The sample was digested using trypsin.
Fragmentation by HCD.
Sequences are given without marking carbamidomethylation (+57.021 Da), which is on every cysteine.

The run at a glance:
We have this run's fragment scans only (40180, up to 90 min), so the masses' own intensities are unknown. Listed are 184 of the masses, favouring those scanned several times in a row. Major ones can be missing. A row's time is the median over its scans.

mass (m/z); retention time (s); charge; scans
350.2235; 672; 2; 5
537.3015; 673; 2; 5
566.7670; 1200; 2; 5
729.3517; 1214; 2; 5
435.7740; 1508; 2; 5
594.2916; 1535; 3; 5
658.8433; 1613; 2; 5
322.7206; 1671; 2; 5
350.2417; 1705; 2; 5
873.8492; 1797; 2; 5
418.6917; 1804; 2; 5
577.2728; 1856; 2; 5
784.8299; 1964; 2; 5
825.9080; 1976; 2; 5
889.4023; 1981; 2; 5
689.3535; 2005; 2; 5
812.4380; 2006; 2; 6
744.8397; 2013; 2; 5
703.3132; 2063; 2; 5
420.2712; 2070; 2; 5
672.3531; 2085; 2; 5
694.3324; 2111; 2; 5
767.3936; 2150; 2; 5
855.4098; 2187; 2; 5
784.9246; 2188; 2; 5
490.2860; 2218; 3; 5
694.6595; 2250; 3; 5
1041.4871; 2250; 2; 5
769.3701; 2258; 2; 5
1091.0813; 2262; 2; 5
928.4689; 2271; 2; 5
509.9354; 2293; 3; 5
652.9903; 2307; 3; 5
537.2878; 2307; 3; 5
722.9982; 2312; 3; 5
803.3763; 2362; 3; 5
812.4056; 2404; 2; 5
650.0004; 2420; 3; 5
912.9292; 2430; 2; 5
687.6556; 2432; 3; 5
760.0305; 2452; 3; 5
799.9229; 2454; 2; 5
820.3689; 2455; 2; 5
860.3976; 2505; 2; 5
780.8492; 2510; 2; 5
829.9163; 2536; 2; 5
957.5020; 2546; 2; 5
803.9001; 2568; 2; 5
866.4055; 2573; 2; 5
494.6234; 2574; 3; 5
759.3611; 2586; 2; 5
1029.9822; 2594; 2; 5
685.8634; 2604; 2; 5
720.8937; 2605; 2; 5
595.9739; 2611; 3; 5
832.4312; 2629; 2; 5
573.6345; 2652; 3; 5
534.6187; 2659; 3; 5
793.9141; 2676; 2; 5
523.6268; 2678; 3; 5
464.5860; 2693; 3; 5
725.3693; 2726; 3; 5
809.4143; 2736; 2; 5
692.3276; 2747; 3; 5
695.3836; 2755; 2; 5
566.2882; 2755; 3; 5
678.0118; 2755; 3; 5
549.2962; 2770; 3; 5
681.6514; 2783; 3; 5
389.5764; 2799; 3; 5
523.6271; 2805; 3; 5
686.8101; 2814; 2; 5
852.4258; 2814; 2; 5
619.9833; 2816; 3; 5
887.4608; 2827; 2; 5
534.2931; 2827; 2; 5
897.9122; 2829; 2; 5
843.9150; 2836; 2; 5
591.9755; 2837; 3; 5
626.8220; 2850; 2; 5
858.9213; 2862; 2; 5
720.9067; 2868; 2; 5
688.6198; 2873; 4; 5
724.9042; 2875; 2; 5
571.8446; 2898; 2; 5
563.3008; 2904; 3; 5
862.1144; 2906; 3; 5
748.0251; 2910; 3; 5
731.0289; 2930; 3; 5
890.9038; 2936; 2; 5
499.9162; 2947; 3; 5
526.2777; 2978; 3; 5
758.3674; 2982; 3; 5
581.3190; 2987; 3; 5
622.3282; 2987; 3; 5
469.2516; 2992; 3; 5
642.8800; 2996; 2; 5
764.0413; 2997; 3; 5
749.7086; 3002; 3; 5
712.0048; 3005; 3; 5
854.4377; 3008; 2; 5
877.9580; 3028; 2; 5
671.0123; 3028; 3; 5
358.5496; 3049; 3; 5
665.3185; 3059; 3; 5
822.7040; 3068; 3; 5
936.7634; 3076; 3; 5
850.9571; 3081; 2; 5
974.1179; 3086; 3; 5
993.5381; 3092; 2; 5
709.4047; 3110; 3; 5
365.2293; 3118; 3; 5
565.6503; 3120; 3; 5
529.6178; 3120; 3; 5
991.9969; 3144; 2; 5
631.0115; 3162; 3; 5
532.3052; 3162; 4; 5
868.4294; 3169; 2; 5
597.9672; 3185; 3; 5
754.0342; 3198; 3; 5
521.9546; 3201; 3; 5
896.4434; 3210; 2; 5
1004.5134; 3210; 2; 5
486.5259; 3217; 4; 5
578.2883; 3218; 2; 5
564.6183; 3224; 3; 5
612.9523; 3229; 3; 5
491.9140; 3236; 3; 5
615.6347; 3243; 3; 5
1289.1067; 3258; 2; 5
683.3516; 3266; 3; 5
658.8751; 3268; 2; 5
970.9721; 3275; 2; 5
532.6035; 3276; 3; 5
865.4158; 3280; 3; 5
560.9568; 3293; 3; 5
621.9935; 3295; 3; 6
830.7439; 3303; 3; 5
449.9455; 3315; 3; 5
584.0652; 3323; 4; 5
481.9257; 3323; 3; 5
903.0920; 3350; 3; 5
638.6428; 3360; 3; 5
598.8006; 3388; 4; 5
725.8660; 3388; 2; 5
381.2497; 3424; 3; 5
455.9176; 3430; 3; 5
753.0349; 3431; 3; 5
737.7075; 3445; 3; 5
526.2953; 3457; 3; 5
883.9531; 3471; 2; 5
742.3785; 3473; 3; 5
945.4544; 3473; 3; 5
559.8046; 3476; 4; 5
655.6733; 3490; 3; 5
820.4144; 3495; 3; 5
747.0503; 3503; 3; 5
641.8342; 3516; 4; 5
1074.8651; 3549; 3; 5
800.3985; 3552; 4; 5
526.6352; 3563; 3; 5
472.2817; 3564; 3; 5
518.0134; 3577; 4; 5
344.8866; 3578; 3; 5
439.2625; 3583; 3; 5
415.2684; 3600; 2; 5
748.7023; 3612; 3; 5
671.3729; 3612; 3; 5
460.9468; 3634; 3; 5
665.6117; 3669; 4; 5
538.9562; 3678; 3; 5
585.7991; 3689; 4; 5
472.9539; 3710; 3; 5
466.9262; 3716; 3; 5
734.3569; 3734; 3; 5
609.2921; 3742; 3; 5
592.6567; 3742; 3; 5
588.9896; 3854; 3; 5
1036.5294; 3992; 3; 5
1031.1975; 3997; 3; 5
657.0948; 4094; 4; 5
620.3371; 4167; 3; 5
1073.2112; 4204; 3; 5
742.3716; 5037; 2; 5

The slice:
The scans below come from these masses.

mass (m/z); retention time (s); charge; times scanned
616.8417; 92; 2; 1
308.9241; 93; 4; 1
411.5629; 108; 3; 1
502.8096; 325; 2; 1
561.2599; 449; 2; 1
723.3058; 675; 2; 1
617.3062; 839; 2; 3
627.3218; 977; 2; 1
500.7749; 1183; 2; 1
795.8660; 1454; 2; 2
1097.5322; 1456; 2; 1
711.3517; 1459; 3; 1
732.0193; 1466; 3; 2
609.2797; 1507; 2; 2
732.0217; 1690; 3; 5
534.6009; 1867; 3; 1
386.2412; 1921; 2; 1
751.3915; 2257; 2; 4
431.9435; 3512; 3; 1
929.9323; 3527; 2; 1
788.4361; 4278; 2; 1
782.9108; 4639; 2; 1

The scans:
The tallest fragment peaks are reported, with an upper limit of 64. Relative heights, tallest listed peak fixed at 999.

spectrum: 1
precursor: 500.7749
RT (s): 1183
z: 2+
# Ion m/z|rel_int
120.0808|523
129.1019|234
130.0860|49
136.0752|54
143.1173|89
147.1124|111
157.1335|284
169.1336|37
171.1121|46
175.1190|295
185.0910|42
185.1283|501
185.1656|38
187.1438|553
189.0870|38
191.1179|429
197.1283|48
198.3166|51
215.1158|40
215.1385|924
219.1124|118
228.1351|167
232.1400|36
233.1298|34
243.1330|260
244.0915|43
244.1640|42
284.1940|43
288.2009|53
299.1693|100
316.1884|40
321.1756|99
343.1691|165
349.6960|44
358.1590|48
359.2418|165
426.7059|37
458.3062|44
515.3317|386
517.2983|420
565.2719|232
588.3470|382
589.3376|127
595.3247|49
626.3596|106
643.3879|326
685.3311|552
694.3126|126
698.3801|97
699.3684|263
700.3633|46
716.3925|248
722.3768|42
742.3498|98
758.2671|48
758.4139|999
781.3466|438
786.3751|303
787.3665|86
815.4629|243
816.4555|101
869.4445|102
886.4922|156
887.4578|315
Candidate: LEDQGVALR (prob. 0.99)
Peaks accounted for: 758.41 = y_7, 215.14 = a_2, 515.33 = y_5, 643.39 = y_6, 887.46 = y_8, 175.12 = y_1, 243.13 = b_2, 228.14 = int. GVA, 359.24 = y_3, 626.36 = y_6-NH3, 869.44 = y_8-H2O, 288.20 = y_2, 358.16 = b_3, 458.31 = y_4, 284.19 = int. VAL

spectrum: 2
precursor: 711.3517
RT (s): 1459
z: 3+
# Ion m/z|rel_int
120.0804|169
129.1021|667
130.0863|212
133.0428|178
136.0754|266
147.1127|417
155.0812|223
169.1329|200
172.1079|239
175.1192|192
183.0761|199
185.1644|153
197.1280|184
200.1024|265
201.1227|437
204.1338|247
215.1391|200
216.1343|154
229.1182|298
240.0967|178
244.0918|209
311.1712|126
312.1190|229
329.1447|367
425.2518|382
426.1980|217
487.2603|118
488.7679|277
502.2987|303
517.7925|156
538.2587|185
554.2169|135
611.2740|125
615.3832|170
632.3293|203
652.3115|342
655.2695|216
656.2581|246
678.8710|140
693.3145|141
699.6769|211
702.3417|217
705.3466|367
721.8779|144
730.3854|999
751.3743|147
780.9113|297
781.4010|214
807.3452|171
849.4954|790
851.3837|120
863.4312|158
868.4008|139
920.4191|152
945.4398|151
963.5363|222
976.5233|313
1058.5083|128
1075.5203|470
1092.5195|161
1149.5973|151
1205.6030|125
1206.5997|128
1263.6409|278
Candidate: QAEQDTPVNDANPHIANIGK (prob. 0.99)
Peaks accounted for: 730.39 = y_14++, 849.50 = y_8, 129.10 = y_1-H2O, 147.11 = y_1, 425.25 = y_8++, 705.35 = precursor-H2O+++, 329.14 = b_3, 502.30 = y_5, 780.91 = y_15++, 1263.64 = y_12, 200.10 = b_2, 204.13 = y_2, 656.26 = b_6-NH3, 172.11 = a_2, 312.12 = b_3-NH3, 963.54 = y_9, 426.20 = int. PVND, 655.27 = b_6-H2O, 130.09 = y_1-NH3, 244.09 = int. QD, 632.33 = y_12++, 169.13 = int. PV-CO, 183.08 = b_2-NH3, 197.13 = int. PV, 615.38 = y_6, 517.79 = y_10++, 216.13 = y_4++, 1149.60 = y_11, 721.88 = y_14-NH3++, 554.22 = b_5-H2O, 311.17 = int. PVN, 611.27 = int. PVNDAN, 851.38 = b_16++

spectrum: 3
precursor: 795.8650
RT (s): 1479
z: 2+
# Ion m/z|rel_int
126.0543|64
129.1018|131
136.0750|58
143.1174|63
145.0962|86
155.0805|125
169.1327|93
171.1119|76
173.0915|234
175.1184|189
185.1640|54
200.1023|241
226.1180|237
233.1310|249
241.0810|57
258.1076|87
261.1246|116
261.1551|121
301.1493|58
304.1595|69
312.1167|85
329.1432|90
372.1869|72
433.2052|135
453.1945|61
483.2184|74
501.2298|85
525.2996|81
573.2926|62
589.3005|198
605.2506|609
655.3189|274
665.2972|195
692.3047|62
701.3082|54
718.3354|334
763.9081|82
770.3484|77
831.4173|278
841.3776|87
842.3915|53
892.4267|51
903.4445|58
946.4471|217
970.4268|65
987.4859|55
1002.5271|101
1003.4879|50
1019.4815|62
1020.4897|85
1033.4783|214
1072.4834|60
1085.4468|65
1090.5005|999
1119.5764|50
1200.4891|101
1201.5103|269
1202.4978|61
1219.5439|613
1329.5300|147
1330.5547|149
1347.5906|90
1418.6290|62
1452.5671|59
Candidate: ATAQEGSDLLGDEER (prob. 0.99)
Peaks accounted for: 1090.50 = y_10, 1219.54 = y_11, 605.25 = y_5, 718.34 = y_6, 831.42 = y_7, 200.10 = int. AQ, 226.12 = b_3-H2O, 173.09 = b_2, 946.45 = y_8, 1033.48 = y_9, 665.30 = y_12-H2O++, 175.12 = y_1, 433.21 = y_3, 155.08 = b_2-H2O, 1347.59 = y_12, 329.14 = int. AQE, 258.11 = int. QE, 145.10 = a_2, 501.23 = b_5, 171.11 = int. LG, 483.22 = b_5-H2O, 372.19 = b_4, 304.16 = y_2, 143.12 = int. LG-CO, 1418.63 = y_13, 1072.48 = y_10-H2O, 301.15 = int. TAQ, 701.31 = y_6-NH3

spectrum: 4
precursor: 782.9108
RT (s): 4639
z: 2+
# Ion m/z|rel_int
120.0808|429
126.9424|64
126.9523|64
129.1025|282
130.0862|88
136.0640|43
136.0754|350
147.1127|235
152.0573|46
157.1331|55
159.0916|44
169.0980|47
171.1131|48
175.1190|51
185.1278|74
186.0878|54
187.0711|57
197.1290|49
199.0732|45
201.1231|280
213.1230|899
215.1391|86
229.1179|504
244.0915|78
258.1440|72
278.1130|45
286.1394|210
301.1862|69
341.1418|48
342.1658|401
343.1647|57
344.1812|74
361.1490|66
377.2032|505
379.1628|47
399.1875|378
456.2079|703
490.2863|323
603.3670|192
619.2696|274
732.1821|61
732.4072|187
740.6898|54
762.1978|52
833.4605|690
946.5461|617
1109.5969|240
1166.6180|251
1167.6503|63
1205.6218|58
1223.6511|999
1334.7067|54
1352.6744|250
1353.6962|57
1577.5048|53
Candidate: [+42.0106]-AVEGGYLTELLTEK (prob. 0.99)
Peaks accounted for: 1223.65 = y_11, 213.12 = b_2, 456.21 = b_5, 833.46 = y_7, 946.55 = y_8, 377.20 = y_3, 229.12 = int. VE, 342.17 = b_3, 399.19 = b_4, 136.08 = immonium Y, 490.29 = y_4, 129.10 = y_1-H2O, 201.12 = int. VE-CO, 619.27 = b_6, 1166.62 = y_10, 1352.67 = y_12, 1109.60 = y_9, 147.11 = y_1, 286.14 = int. VEG, 603.37 = y_5, 732.41 = y_6, 130.09 = y_1-NH3, 215.14 = int. LT, 244.09 = int. EGG, 344.18 = int. LTE, 185.13 = a_2, 258.14 = y_2-H2O, 187.07 = int. EG, 197.13 = int. LT-H2O, 278.11 = int. GGY

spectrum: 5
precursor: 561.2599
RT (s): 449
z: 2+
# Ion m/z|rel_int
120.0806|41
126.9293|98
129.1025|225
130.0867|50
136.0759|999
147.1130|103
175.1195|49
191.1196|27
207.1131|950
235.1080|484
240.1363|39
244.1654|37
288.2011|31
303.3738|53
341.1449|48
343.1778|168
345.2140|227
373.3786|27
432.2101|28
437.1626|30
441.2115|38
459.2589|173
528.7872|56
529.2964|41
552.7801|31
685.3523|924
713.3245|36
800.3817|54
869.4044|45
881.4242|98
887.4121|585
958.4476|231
Candidate: YASDPENPTK (prob. 0.99)
Peaks accounted for: 136.08 = immonium Y, 207.11 = a_2, 685.35 = y_6, 887.41 = y_8, 235.11 = b_2, 958.45 = y_9, 345.21 = y_3, 129.10 = y_1-H2O, 459.26 = y_4, 343.18 = y_6++, 147.11 = y_1, 800.38 = y_7, 130.09 = y_1-NH3, 341.14 = int. PEN, 869.40 = y_8-H2O, 437.16 = b_4

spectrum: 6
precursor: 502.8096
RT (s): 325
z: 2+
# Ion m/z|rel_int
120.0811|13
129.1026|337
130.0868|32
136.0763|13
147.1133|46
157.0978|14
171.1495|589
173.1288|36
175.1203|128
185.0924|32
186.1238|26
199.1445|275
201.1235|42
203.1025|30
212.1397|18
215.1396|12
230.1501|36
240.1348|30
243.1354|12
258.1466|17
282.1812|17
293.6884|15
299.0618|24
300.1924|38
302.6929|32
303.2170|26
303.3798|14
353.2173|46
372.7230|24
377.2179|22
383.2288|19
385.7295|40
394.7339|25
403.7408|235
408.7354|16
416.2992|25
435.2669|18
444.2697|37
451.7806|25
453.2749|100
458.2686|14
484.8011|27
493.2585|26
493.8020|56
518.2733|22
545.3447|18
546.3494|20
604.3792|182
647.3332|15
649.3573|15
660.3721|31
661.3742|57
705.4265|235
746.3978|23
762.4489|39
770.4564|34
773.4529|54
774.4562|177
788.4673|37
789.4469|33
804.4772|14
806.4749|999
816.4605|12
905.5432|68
Candidate: VVTTTSIKR (prob. 0.99)
Peaks accounted for: 806.47 = y_7, 171.15 = a_2, 199.14 = b_2, 705.43 = y_6, 403.74 = y_7++, 604.38 = y_5, 175.12 = y_1, 453.27 = y_8++, 905.54 = y_8, 493.80 = precursor-H2O++, 353.22 = y_6++, 201.12 = int. VT, 300.19 = b_3, 444.27 = y_8-H2O++, 788.47 = y_7-H2O, 173.13 = int. VT-CO, 789.45 = y_7-NH3, 302.69 = y_5++, 185.09 = int. TT-H2O, 203.10 = int. TT, 303.22 = y_2, 394.73 = y_7-H2O++, 416.30 = y_3, 383.23 = b_4-H2O, 282.18 = b_3-H2O, 293.69 = y_5-H2O++

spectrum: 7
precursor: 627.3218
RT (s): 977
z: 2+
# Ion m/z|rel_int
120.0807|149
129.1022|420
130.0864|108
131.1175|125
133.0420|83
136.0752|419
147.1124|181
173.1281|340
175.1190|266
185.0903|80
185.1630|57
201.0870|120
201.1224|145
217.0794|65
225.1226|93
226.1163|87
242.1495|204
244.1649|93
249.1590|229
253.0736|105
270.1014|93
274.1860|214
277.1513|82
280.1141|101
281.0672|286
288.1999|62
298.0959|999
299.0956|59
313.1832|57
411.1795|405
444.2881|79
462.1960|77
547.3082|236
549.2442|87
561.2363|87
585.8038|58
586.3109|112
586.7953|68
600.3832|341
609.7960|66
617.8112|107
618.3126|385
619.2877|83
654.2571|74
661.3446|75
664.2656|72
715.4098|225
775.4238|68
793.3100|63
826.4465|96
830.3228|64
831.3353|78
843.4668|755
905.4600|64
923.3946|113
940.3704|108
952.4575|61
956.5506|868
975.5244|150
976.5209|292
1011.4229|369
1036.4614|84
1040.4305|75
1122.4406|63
Candidate: CHIQDGVAVVR (prob. 0.99)
Peaks accounted for: 298.10 = b_2, 956.55 = y_9, 843.47 = y_8, 411.18 = b_3, 618.31 = precursor-H2O++, 600.38 = y_6, 175.12 = y_1, 547.31 = y_10++, 715.41 = y_7, 274.19 = y_2, 242.15 = int. IQ, 826.45 = y_8-NH3, 270.10 = a_2, 133.04 = a_1, 444.29 = y_4, 654.26 = b_5

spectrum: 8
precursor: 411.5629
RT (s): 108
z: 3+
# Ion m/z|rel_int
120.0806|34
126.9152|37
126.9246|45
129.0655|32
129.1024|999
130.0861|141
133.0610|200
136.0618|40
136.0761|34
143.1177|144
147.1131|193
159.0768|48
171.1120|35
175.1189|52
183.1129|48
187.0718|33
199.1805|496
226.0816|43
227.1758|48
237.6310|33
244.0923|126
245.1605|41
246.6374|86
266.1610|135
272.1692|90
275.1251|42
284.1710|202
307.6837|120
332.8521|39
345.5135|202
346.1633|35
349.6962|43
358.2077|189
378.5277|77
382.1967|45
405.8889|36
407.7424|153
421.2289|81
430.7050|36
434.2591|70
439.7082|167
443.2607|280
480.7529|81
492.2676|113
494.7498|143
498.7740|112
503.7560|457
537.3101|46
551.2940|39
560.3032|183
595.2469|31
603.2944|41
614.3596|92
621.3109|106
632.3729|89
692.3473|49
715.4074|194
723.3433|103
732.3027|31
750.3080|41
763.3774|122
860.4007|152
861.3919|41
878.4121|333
Candidate: LLKDAAEAHHK (prob. 0.99)
Peaks accounted for: 129.10 = y_1-H2O, 199.18 = a_2, 503.76 = y_9++, 878.41 = y_8, 284.17 = y_2, 147.11 = y_1, 560.30 = y_10++, 439.71 = y_8++, 860.40 = y_8-H2O, 494.75 = y_9-H2O++, 130.09 = y_1-NH3, 266.16 = y_2-H2O, 763.38 = y_7, 492.27 = y_4, 621.31 = y_5, 246.64 = y_4++, 421.23 = y_3, 692.35 = y_6, 227.18 = b_2, 159.08 = int. DA-CO, 382.20 = y_7++, 275.13 = int. HH, 861.39 = y_8-NH3, 603.29 = y_5-H2O, 551.29 = y_10-H2O++, 430.71 = y_8-H2O++, 405.89 = precursor-NH3+++, 346.16 = int. AHH, 187.07 = int. DA

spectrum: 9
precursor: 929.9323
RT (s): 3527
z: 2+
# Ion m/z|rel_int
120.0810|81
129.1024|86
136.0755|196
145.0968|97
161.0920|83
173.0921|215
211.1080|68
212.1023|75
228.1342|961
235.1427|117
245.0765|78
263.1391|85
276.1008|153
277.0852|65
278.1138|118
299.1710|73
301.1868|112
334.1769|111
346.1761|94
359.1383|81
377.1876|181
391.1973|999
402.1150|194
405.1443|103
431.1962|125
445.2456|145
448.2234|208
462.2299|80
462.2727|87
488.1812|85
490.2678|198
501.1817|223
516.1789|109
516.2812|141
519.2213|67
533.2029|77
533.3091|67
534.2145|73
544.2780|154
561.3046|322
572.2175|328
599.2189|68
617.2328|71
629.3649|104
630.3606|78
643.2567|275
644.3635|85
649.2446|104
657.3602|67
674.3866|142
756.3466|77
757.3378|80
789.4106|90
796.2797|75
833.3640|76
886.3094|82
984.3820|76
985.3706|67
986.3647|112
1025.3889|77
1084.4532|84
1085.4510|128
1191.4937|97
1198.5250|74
Candidate: LNYVALDFEQEM[+15.9949]QTAA (prob. 0.85)
Peaks accounted for: 391.20 = b_3, 228.13 = b_2, 561.30 = b_5, 490.27 = b_4, 136.08 = immonium Y, 544.28 = b_5-NH3, 674.39 = b_6, 334.18 = int. YVA, 649.24 = y_6-NH3, 405.14 = int. QEM[+15.9949], 789.41 = b_7, 462.27 = a_4, 161.09 = y_2, 120.08 = immonium F, 533.20 = int. QEM[+15.9949]Q, 211.11 = b_2-NH3, 657.36 = b_6-NH3, 519.22 = y_5-H2O, 533.31 = a_5

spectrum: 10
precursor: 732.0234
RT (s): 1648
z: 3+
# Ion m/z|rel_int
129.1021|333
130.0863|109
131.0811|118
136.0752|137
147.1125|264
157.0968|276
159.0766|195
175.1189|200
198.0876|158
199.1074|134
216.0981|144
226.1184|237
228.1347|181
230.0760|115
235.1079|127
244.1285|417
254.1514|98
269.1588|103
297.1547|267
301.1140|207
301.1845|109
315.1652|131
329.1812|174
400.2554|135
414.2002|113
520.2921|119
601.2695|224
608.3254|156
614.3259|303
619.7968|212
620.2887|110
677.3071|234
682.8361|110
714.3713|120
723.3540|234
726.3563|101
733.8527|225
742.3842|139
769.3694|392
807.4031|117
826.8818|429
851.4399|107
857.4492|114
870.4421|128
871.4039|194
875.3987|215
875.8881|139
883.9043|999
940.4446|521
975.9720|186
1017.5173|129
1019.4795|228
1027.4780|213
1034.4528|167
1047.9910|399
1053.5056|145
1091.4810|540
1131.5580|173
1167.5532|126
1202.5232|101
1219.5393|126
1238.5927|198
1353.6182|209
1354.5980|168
Candidate: VGSALNDALDANSDKDSTSSVK (prob. 0.99)
Peaks accounted for: 883.90 = y_17++, 940.44 = y_18++, 826.88 = y_16++, 244.13 = b_3, 1047.99 = y_21++, 769.37 = y_15++, 129.10 = a_2, 157.10 = b_2, 297.15 = b_4-H2O, 147.11 = y_1, 226.12 = b_3-H2O, 677.31 = y_13++, 723.35 = y_7, 1019.48 = y_20++, 733.85 = y_14++, 875.40 = y_17-NH3++, 619.80 = y_12++, 1353.62 = y_13, 301.11 = int. NDA, 1238.59 = y_12, 159.08 = int. SA, 975.97 = y_19++, 228.13 = int. LN, 329.18 = int. GSAL, 198.09 = int. GSA-H2O, 608.33 = y_6, 1053.51 = y_10, 216.10 = int. GSA, 315.17 = b_4, 1167.55 = y_11, 131.08 = int. SA-CO, 230.08 = int. ND, 414.20 = int. ALND, 130.09 = y_1-NH3, 851.44 = y_8

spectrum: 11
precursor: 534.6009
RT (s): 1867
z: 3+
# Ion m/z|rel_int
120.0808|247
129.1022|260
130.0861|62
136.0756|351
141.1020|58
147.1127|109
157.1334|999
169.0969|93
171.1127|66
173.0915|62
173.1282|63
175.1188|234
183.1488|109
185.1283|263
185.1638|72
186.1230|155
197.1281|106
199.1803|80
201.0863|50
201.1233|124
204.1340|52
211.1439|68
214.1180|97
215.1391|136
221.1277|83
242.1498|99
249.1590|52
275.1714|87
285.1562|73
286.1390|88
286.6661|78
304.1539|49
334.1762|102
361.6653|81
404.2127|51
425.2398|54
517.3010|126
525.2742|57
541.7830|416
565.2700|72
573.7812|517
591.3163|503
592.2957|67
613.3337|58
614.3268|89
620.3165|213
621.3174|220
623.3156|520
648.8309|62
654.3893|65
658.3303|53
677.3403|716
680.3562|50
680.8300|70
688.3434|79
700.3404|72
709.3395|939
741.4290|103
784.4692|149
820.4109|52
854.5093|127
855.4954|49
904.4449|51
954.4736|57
Candidate: ALGDVPIVDDEM[+15.9949]RR (prob. 0.99)
Peaks accounted for: 157.13 = a_2, 709.34 = y_12++, 677.34 = y_12-CH4SO++, 623.32 = y_10++, 573.78 = y_9++, 591.32 = y_10-CH4SO++, 541.78 = y_9-CH4SO++, 185.13 = b_2, 175.12 = y_1, 242.15 = b_3, 286.14 = int. LGD, 361.67 = y_5++, 565.27 = y_9-NH3++, 700.34 = y_12-H2O++, 680.83 = y_11++, 648.83 = y_11-CH4SO++, 425.24 = int. DVPI, 658.33 = y_5-CH4SO, 304.15 = y_4++

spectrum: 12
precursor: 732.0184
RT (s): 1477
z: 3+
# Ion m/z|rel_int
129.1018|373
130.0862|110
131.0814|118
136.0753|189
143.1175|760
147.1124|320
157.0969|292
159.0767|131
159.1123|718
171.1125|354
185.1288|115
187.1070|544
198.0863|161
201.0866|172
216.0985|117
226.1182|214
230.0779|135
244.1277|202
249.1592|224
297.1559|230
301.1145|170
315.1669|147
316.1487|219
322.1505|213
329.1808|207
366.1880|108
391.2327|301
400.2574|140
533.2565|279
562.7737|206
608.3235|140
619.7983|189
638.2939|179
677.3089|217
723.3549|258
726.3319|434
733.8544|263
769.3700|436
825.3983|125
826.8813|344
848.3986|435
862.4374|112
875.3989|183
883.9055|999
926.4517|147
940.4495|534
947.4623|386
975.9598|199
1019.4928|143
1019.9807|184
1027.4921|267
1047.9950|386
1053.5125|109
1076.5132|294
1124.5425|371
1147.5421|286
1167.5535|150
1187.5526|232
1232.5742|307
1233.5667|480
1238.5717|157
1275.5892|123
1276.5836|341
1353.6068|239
Same precursor as scan 10, but 3 min earlier. Recurring here: scan 10's y_14++, y_15++, y_16++, y_17++, y_18++, y_19++, y_20++ and y_21++.
Candidate: VGSALNDALDANSDKDSTSSVK (prob. 0.99)
Peaks accounted for: 883.91 = y_17++, 159.11 = int. SV-CO, 187.11 = int. SV, 940.45 = y_18++, 769.37 = y_15++, 726.33 = precursor-NH3+++, 1048.00 = y_21++, 129.10 = a_2, 1124.54 = b_12-NH3, 826.88 = y_16++, 147.11 = y_1, 157.10 = b_2, 1027.49 = b_11, 733.85 = y_14++, 723.35 = y_7, 1353.61 = y_13, 297.16 = b_4-H2O, 677.31 = y_13++, 226.12 = b_3-H2O, 329.18 = int. GSAL, 244.13 = b_3, 975.96 = y_19++, 619.80 = y_12++, 875.40 = y_17-NH3++, 301.11 = int. NDA, 198.09 = int. GSA-H2O, 1238.57 = y_12, 1167.55 = y_11, 315.17 = b_4, 1019.49 = y_20++, 608.32 = y_6, 230.08 = int. ND, 159.08 = int. SA, 131.08 = int. SA-CO, 216.10 = int. GSA, 185.13 = int. AL, 130.09 = y_1-NH3, 1053.51 = y_10

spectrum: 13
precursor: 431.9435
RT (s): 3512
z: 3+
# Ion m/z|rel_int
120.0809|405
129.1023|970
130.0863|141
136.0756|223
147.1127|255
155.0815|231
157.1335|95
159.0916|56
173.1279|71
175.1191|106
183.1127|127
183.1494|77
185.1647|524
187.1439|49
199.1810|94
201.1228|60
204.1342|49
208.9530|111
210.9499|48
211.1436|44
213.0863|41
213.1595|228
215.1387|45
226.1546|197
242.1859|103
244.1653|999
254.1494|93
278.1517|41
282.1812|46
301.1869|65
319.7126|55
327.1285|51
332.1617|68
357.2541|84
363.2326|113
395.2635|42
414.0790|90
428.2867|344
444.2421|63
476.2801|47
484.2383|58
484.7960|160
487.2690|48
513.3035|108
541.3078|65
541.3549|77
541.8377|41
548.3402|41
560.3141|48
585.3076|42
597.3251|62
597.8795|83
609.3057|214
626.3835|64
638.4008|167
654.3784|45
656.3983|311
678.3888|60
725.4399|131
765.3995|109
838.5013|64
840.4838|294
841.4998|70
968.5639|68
Candidate: VLLKDSPIALPK (prob. 0.99)
Peaks accounted for: 244.17 = y_2, 129.10 = y_1-H2O, 185.16 = a_2, 428.29 = y_4, 656.40 = b_6, 840.48 = y_8, 147.11 = y_1, 213.16 = b_2, 226.15 = y_2-H2O, 484.80 = y_9++, 130.09 = y_1-NH3, 363.23 = y_7++, 242.19 = int. LK, 357.25 = y_3, 597.88 = y_11++, 183.15 = int. PI-CO, 968.56 = y_9, 444.24 = int. LKDS, 319.71 = y_6++, 476.28 = y_9-NH3++, 282.18 = int. PIA, 211.14 = int. PI, 395.26 = int. PIAL

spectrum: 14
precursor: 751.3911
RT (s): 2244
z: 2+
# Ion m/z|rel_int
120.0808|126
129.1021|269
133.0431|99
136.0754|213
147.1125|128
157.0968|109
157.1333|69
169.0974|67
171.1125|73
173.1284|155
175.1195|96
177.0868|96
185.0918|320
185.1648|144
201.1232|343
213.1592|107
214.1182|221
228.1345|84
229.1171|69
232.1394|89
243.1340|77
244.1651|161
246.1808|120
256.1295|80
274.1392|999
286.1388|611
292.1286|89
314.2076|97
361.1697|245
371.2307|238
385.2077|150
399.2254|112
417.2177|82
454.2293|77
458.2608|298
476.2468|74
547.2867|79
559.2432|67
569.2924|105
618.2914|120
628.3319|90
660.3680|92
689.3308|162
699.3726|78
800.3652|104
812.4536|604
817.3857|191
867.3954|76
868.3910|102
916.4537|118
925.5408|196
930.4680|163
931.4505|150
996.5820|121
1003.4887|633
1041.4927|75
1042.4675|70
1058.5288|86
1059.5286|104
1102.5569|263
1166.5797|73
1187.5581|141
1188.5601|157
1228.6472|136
Candidate: ALKEAADIISESPSA (prob. 0.90)
Peaks accounted for: 274.14 = y_3, 812.45 = b_8, 361.17 = y_4, 371.23 = int. LKE, 925.54 = b_9, 1228.65 = b_12, 314.21 = int. IIS, 177.09 = y_2, 256.13 = y_3-H2O, 699.37 = b_7, 157.13 = a_2, 559.24 = y_6-H2O
Probable co-eluting peptide: LGDIVSVQACPDVK (2+, m/z 750.89): 147.11 = y_1, 171.11 = b_2, 246.18 = y_2, 286.14 = b_3, 399.23 = b_4, 458.26 = y_4, 618.29 = y_5, 689.33 = y_6, 817.39 = y_7, 916.45 = y_8, 1003.49 = y_9, 1102.56 = y_10

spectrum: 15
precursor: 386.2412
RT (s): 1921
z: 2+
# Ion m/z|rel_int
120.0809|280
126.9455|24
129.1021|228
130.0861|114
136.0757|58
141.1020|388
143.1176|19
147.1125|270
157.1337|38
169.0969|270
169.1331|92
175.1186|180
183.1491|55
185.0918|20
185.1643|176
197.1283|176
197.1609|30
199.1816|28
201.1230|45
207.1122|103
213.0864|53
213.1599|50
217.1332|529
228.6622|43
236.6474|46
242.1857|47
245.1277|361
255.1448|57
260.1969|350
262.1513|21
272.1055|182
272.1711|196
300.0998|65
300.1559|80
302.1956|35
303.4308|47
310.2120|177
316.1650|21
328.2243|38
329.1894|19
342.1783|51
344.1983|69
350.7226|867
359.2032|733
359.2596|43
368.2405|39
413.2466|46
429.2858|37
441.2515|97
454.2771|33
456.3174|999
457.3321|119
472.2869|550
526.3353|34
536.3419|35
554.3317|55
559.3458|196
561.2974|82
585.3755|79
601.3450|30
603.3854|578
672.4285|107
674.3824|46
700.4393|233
Candidate: APFPVLK (prob. 0.45); APFPVIK (prob. 0.45)
The sequence fits with Ile and with Leu.
Fragments explained for the first candidate: 456.32 = y_4, 350.72 = y_6++, 603.39 = y_5, 217.13 = int. PF-CO, 141.10 = a_2, 245.13 = int. PF, 260.20 = y_2, 120.08 = immonium F, 169.10 = b_2, 147.11 = y_1, 700.44 = y_6, 129.10 = y_1-H2O, 310.21 = int. PVL, 185.16 = int. VL-CO, 197.13 = int. PV, 130.09 = y_1-NH3, 441.25 = int. PFPV, 169.13 = int. PV-CO, 344.20 = int. FPV, 554.33 = int. PFPVL, 342.18 = int. PFP, 213.16 = int. VL, 242.19 = y_2-H2O, 228.66 = y_4++, 302.20 = y_5++, 316.17 = b_3

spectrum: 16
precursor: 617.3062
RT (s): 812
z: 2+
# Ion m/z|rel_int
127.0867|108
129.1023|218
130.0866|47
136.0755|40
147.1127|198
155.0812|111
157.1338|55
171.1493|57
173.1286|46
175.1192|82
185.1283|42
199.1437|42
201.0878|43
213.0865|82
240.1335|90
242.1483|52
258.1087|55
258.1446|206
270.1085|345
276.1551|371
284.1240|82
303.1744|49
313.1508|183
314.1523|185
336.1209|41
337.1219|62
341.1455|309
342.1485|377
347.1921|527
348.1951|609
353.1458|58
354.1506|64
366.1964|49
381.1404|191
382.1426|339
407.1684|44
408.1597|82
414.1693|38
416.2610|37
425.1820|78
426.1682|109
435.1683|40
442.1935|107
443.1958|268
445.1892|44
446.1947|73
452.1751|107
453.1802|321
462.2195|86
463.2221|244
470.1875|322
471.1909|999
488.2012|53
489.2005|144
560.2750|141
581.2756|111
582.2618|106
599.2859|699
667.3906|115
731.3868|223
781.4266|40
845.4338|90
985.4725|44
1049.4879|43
Candidate: LAGM[+15.9949]NPM[+15.9949]AIQR (prob. 0.90)
Peaks accounted for: 731.39 = y_6, 667.39 = y_6-CH4SO, 845.43 = y_7, 175.12 = y_1, 157.13 = a_2, 242.15 = b_3, 303.17 = y_2, 366.20 = y_6++, 1049.49 = y_9, 185.13 = b_2, 781.43 = y_7-CH4SO, 416.26 = y_3

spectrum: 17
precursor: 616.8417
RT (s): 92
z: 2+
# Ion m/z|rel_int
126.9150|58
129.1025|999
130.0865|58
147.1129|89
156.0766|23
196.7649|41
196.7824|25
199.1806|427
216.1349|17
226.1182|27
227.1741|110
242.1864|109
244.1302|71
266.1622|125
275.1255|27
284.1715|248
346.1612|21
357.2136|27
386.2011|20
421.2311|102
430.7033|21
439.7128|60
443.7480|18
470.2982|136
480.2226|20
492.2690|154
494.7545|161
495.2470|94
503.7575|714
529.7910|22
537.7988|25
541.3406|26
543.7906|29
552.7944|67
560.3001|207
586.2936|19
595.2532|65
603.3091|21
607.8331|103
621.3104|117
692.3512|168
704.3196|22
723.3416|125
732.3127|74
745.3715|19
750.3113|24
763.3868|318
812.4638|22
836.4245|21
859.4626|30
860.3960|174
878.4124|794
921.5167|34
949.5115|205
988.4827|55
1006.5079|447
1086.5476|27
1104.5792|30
The same neutral mass as scan 8, at another charge and at about the same time. Shared peaks include that scan's y_4, y_5, y_6, y_7, y_8, y_8++, y_9++ and y_10++.
Candidate: LLKDAAEAHHK (prob. 0.99)
Peaks accounted for: 129.10 = y_1-H2O, 878.41 = y_8, 503.76 = y_9++, 1006.51 = y_9, 199.18 = a_2, 763.39 = y_7, 284.17 = y_2, 560.30 = y_10++, 949.51 = b_9, 860.40 = y_8-H2O, 692.35 = y_6, 494.75 = y_9-H2O++, 492.27 = y_4, 470.30 = b_4, 266.16 = y_2-H2O, 621.31 = y_5, 227.17 = b_2, 242.19 = int. LK, 607.83 = precursor-H2O++, 421.23 = y_3, 495.25 = y_9-NH3++, 147.11 = y_1, 244.13 = int. KD, 439.71 = y_8++, 130.09 = y_1-NH3, 921.52 = a_9, 543.79 = b_10++, 275.13 = int. HH, 357.21 = int. LKD, 541.34 = b_5, 430.70 = y_8-H2O++, 346.16 = int. AHH, 386.20 = int. KDAA, 745.37 = y_7-H2O, 216.13 = int. KD-CO

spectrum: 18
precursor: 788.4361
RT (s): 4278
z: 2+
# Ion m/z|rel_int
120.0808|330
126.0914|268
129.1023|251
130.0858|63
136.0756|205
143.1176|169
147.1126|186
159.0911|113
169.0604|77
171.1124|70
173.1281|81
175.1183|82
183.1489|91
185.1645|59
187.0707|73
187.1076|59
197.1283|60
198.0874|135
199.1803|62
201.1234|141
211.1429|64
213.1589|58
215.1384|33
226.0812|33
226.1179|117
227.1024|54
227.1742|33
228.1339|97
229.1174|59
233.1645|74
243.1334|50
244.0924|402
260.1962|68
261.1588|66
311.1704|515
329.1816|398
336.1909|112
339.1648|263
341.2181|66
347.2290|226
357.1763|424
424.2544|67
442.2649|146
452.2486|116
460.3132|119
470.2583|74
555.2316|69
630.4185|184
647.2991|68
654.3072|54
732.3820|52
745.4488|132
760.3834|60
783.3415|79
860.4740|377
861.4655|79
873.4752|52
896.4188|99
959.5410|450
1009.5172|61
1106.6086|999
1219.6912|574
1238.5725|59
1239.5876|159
Candidate: EGGIIFVDDGLISLK (prob. 0.99)
Peaks accounted for: 1106.61 = y_10, 1219.69 = y_11, 959.54 = y_9, 357.18 = b_4, 244.09 = b_3, 329.18 = a_4, 860.47 = y_8, 120.08 = immonium F, 339.16 = b_4-H2O, 129.10 = y_1-H2O, 347.23 = y_3, 147.11 = y_1, 630.42 = y_6, 143.12 = int. GI-CO, 442.26 = a_5, 201.12 = int. IS, 745.45 = y_7, 460.31 = y_4, 452.25 = b_5-H2O, 228.13 = int. GGI, 173.13 = int. IS-CO, 169.06 = b_2-H2O, 233.16 = int. IF-CO, 470.26 = b_5, 187.07 = b_2, 171.11 = int. GI, 260.20 = y_2, 341.22 = int. GGII, 261.16 = int. IF, 130.09 = y_1-NH3, 199.18 = int. II-CO, 226.08 = b_3-H2O, 227.17 = int. II

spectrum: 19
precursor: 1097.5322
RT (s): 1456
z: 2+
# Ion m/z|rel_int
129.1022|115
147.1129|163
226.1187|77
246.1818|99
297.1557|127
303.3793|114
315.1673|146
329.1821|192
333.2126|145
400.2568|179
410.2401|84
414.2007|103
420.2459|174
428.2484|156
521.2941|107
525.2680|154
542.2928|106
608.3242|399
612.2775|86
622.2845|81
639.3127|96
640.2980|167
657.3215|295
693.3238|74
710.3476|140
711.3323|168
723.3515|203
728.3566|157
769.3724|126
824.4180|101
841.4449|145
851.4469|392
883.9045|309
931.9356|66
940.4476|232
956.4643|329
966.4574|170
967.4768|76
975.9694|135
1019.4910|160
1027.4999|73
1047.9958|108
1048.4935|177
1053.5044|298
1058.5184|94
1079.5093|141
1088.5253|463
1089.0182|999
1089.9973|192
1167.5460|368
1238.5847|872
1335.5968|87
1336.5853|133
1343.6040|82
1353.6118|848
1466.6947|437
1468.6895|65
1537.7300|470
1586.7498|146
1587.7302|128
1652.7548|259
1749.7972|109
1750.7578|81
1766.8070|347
Same neutral mass as scan 10, in a different charge state, but 3 min earlier. Shared peaks include scan 10's y_12, y_13, y_15++, y_17++, y_18++, y_19++, y_20++ and y_21++.
Candidate: VGSALNDALDANSDKDSTSSVK (prob. 0.99)
Peaks accounted for: 1089.02 = precursor-NH3++, 1238.58 = y_12, 1353.61 = y_13, 1537.73 = y_15, 1088.53 = precursor-H2O++, 1466.69 = y_14, 608.32 = y_6, 851.45 = y_8, 1167.55 = y_11, 1766.81 = y_17, 956.46 = b_10, 883.90 = y_17++, 1053.50 = y_10, 657.32 = b_7, 1652.75 = y_16, 940.45 = y_18++, 723.35 = y_7, 329.18 = int. GSAL, 400.26 = a_5, 1048.49 = y_21++ M+1, 420.25 = y_4, 711.33 = b_8-NH3, 640.30 = b_7-NH3, 147.11 = y_1, 1019.49 = y_20++, 728.36 = b_8, 428.25 = b_5, 525.27 = b_6-NH3, 315.17 = b_4, 1586.75 = b_16, 841.44 = b_9, 333.21 = y_3, 710.35 = b_8-H2O, 975.97 = y_19++, 1336.59 = y_13-NH3, 297.16 = b_4-H2O, 769.37 = y_15++, 129.10 = a_2, 1749.80 = y_17-NH3, 1048.00 = y_21++, 521.29 = y_5, 542.29 = b_6, 414.20 = int. ALND, 824.42 = b_9-NH3, 246.18 = y_2, 639.31 = b_7-H2O, 1335.60 = y_13-H2O, 410.24 = b_5-H2O, 1343.60 = b_14, 226.12 = b_3-H2O, 1027.50 = b_11, 931.94 = y_18-NH3++

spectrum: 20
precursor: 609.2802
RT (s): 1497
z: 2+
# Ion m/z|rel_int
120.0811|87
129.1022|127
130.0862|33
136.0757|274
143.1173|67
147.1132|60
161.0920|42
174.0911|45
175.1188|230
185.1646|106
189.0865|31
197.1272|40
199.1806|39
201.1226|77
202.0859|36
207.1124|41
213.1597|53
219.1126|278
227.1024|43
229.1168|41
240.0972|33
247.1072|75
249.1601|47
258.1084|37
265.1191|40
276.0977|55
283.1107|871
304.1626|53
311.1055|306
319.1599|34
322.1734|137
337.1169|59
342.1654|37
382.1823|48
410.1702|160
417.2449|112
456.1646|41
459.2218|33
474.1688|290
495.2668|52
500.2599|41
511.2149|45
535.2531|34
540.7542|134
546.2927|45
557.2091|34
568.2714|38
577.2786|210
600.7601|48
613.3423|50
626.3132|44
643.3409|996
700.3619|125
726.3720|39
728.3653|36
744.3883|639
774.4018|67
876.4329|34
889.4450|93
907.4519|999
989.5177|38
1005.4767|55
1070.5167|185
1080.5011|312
Candidate: M[+15.9949]YYTPEIER (prob. 0.99)
Peaks accounted for: 907.45 = y_7, 643.34 = y_5, 283.11 = a_2, 744.39 = y_6, 311.11 = b_2, 474.17 = b_3, 136.08 = immonium Y, 175.12 = y_1, 577.28 = precursor-CH4SO++, 1070.52 = y_8, 410.17 = b_3-CH4SO, 322.17 = y_5++, 417.24 = y_3, 889.45 = y_7-H2O, 247.11 = b_2-CH4SO, 304.16 = y_2, 600.76 = precursor-NH3++, 511.21 = b_4-CH4SO, 546.29 = y_4, 626.31 = y_5-NH3, 227.10 = int. PE, 265.12 = int. YT, 726.37 = y_6-H2O, 557.21 = b_4-H2O

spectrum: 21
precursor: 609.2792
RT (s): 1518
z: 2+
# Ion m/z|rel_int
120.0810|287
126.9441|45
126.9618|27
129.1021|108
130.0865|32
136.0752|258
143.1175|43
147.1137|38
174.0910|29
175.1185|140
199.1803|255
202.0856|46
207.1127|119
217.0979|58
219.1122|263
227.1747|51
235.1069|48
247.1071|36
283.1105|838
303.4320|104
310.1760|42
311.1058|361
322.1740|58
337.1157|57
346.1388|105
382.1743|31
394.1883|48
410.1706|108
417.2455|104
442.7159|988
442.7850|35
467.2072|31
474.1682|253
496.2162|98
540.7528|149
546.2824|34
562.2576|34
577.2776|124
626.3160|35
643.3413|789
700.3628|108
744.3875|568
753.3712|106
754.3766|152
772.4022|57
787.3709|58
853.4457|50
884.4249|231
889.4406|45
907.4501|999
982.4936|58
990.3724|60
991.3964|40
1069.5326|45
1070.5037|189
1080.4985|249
The same precursor as scan 20 and at about the same time. The peaks in common include that scan's y_1, y_3, y_4, y_5, y_5++, y_6, y_7 and y_8.
Candidate: M[+15.9949]YYTPEIER (prob. 0.99)
Peaks accounted for: 907.45 = y_7, 283.11 = a_2, 643.34 = y_5, 744.39 = y_6, 311.11 = b_2, 136.08 = immonium Y, 474.17 = b_3, 1070.50 = y_8, 175.12 = y_1, 577.28 = precursor-CH4SO++, 410.17 = b_3-CH4SO, 417.25 = y_3, 322.17 = y_5++, 889.44 = y_7-H2O, 247.11 = b_2-CH4SO, 626.32 = y_5-NH3, 546.28 = y_4

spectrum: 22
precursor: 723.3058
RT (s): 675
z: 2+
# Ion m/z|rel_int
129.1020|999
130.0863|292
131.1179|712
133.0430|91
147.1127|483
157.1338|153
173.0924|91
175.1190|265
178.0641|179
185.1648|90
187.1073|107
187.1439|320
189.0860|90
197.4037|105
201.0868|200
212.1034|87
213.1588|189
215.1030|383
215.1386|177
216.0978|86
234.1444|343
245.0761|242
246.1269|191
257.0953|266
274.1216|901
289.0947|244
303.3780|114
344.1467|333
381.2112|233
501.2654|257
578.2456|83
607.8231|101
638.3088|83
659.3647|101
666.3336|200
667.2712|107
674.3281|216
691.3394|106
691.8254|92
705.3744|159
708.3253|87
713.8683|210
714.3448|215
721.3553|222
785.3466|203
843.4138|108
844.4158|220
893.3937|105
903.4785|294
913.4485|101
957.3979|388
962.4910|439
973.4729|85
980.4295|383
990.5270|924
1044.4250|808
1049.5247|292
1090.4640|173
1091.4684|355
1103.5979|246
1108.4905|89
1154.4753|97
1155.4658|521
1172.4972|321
Candidate: LCQSGDM[+15.9949]EQFSK (prob. 0.99)
Peaks accounted for: 129.10 = y_1-H2O, 274.12 = b_2, 1044.43 = y_9, 1155.47 = y_10-NH3, 147.11 = y_1, 957.40 = y_8, 980.43 = y_9-CH4SO, 234.14 = y_2, 1172.50 = y_10, 130.09 = y_1-NH3, 381.21 = y_3, 721.36 = y_6-CH4SO, 785.35 = y_6, 246.13 = a_2, 893.39 = y_8-CH4SO, 1154.48 = y_10-H2O, 133.04 = immonium C(cam), 1108.49 = y_10-CH4SO, 638.31 = y_5

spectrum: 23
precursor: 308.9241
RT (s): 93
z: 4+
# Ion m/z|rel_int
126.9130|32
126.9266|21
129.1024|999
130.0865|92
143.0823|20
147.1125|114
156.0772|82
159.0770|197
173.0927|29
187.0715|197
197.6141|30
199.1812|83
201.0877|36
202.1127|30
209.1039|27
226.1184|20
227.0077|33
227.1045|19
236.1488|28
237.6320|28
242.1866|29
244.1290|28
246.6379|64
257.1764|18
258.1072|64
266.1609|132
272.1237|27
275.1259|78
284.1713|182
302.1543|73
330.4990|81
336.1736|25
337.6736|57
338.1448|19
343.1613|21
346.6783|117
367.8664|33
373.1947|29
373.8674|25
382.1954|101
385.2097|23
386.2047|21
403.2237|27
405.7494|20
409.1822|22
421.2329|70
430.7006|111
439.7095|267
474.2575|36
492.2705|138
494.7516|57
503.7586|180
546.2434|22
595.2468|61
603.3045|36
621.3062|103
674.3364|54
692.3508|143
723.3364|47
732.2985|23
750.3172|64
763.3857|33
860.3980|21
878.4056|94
Same neutral mass as scan 8, in a different charge state and at about the same time. Recurring here: that scan's y_4++, y_5, y_6, y_7, y_7++, y_8, y_8++ and y_9++.
Candidate: LLKDAAEAHHK (prob. 0.99)
Peaks accounted for: 129.10 = y_1-H2O, 439.71 = y_8++, 159.08 = int. DA-CO, 187.07 = int. DA, 284.17 = y_2, 503.76 = y_9++, 692.35 = y_6, 492.27 = y_4, 266.16 = y_2-H2O, 346.68 = y_6++, 147.11 = y_1, 430.70 = y_8-H2O++, 621.31 = y_5, 382.20 = y_7++, 878.41 = y_8, 130.09 = y_1-NH3, 199.18 = a_2, 275.13 = int. HH, 302.15 = y_5-H2O++, 421.23 = y_3, 246.64 = y_4++, 258.11 = int. DAA, 494.75 = y_9-H2O++, 337.67 = y_6-H2O++, 674.34 = y_6-H2O, 474.26 = y_4-H2O, 201.09 = int. AE, 603.30 = y_5-H2O, 763.39 = y_7, 242.19 = int. LK, 173.09 = int. AE-CO, 373.19 = y_7-H2O++, 244.13 = int. KD, 272.12 = int. AAE, 209.10 = int. AH, 336.17 = y_9+++, 373.87 = y_10+++, 409.18 = int. AEAH, 860.40 = y_8-H2O, 386.20 = int. KDAA, 343.16 = int. AAEA, 143.08 = int. AA, 338.14 = int. EAH

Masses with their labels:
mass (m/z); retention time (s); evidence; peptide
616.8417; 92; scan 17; LLKDAAEAHHK
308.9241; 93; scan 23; LLKDAAEAHHK
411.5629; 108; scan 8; LLKDAAEAHHK
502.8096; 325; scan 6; VVTTTSIKR
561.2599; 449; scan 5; YASDPENPTK
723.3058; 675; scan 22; LCQSGDM[+15.9949]EQFSK
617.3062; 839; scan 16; LAGM[+15.9949]NPM[+15.9949]AIQR
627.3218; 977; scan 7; CHIQDGVAVVR
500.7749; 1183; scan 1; LEDQGVALR
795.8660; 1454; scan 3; ATAQEGSDLLGDEER
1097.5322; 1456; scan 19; VGSALNDALDANSDKDSTSSVK
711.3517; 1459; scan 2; QAEQDTPVNDANPHIANIGK
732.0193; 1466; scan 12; VGSALNDALDANSDKDSTSSVK
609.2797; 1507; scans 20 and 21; M[+15.9949]YYTPEIER
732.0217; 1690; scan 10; VGSALNDALDANSDKDSTSSVK
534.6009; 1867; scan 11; ALGDVPIVDDEM[+15.9949]RR
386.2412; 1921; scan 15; APFPVLK (I or L uncertain)
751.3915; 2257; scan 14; ALKEAADIISESPSA
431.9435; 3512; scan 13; VLLKDSPIALPK
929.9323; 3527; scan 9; LNYVALDFEQEM[+15.9949]QTAA
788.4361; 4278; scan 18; EGGIIFVDDGLISLK
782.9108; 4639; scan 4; [+42.0106]-AVEGGYLTELLTEK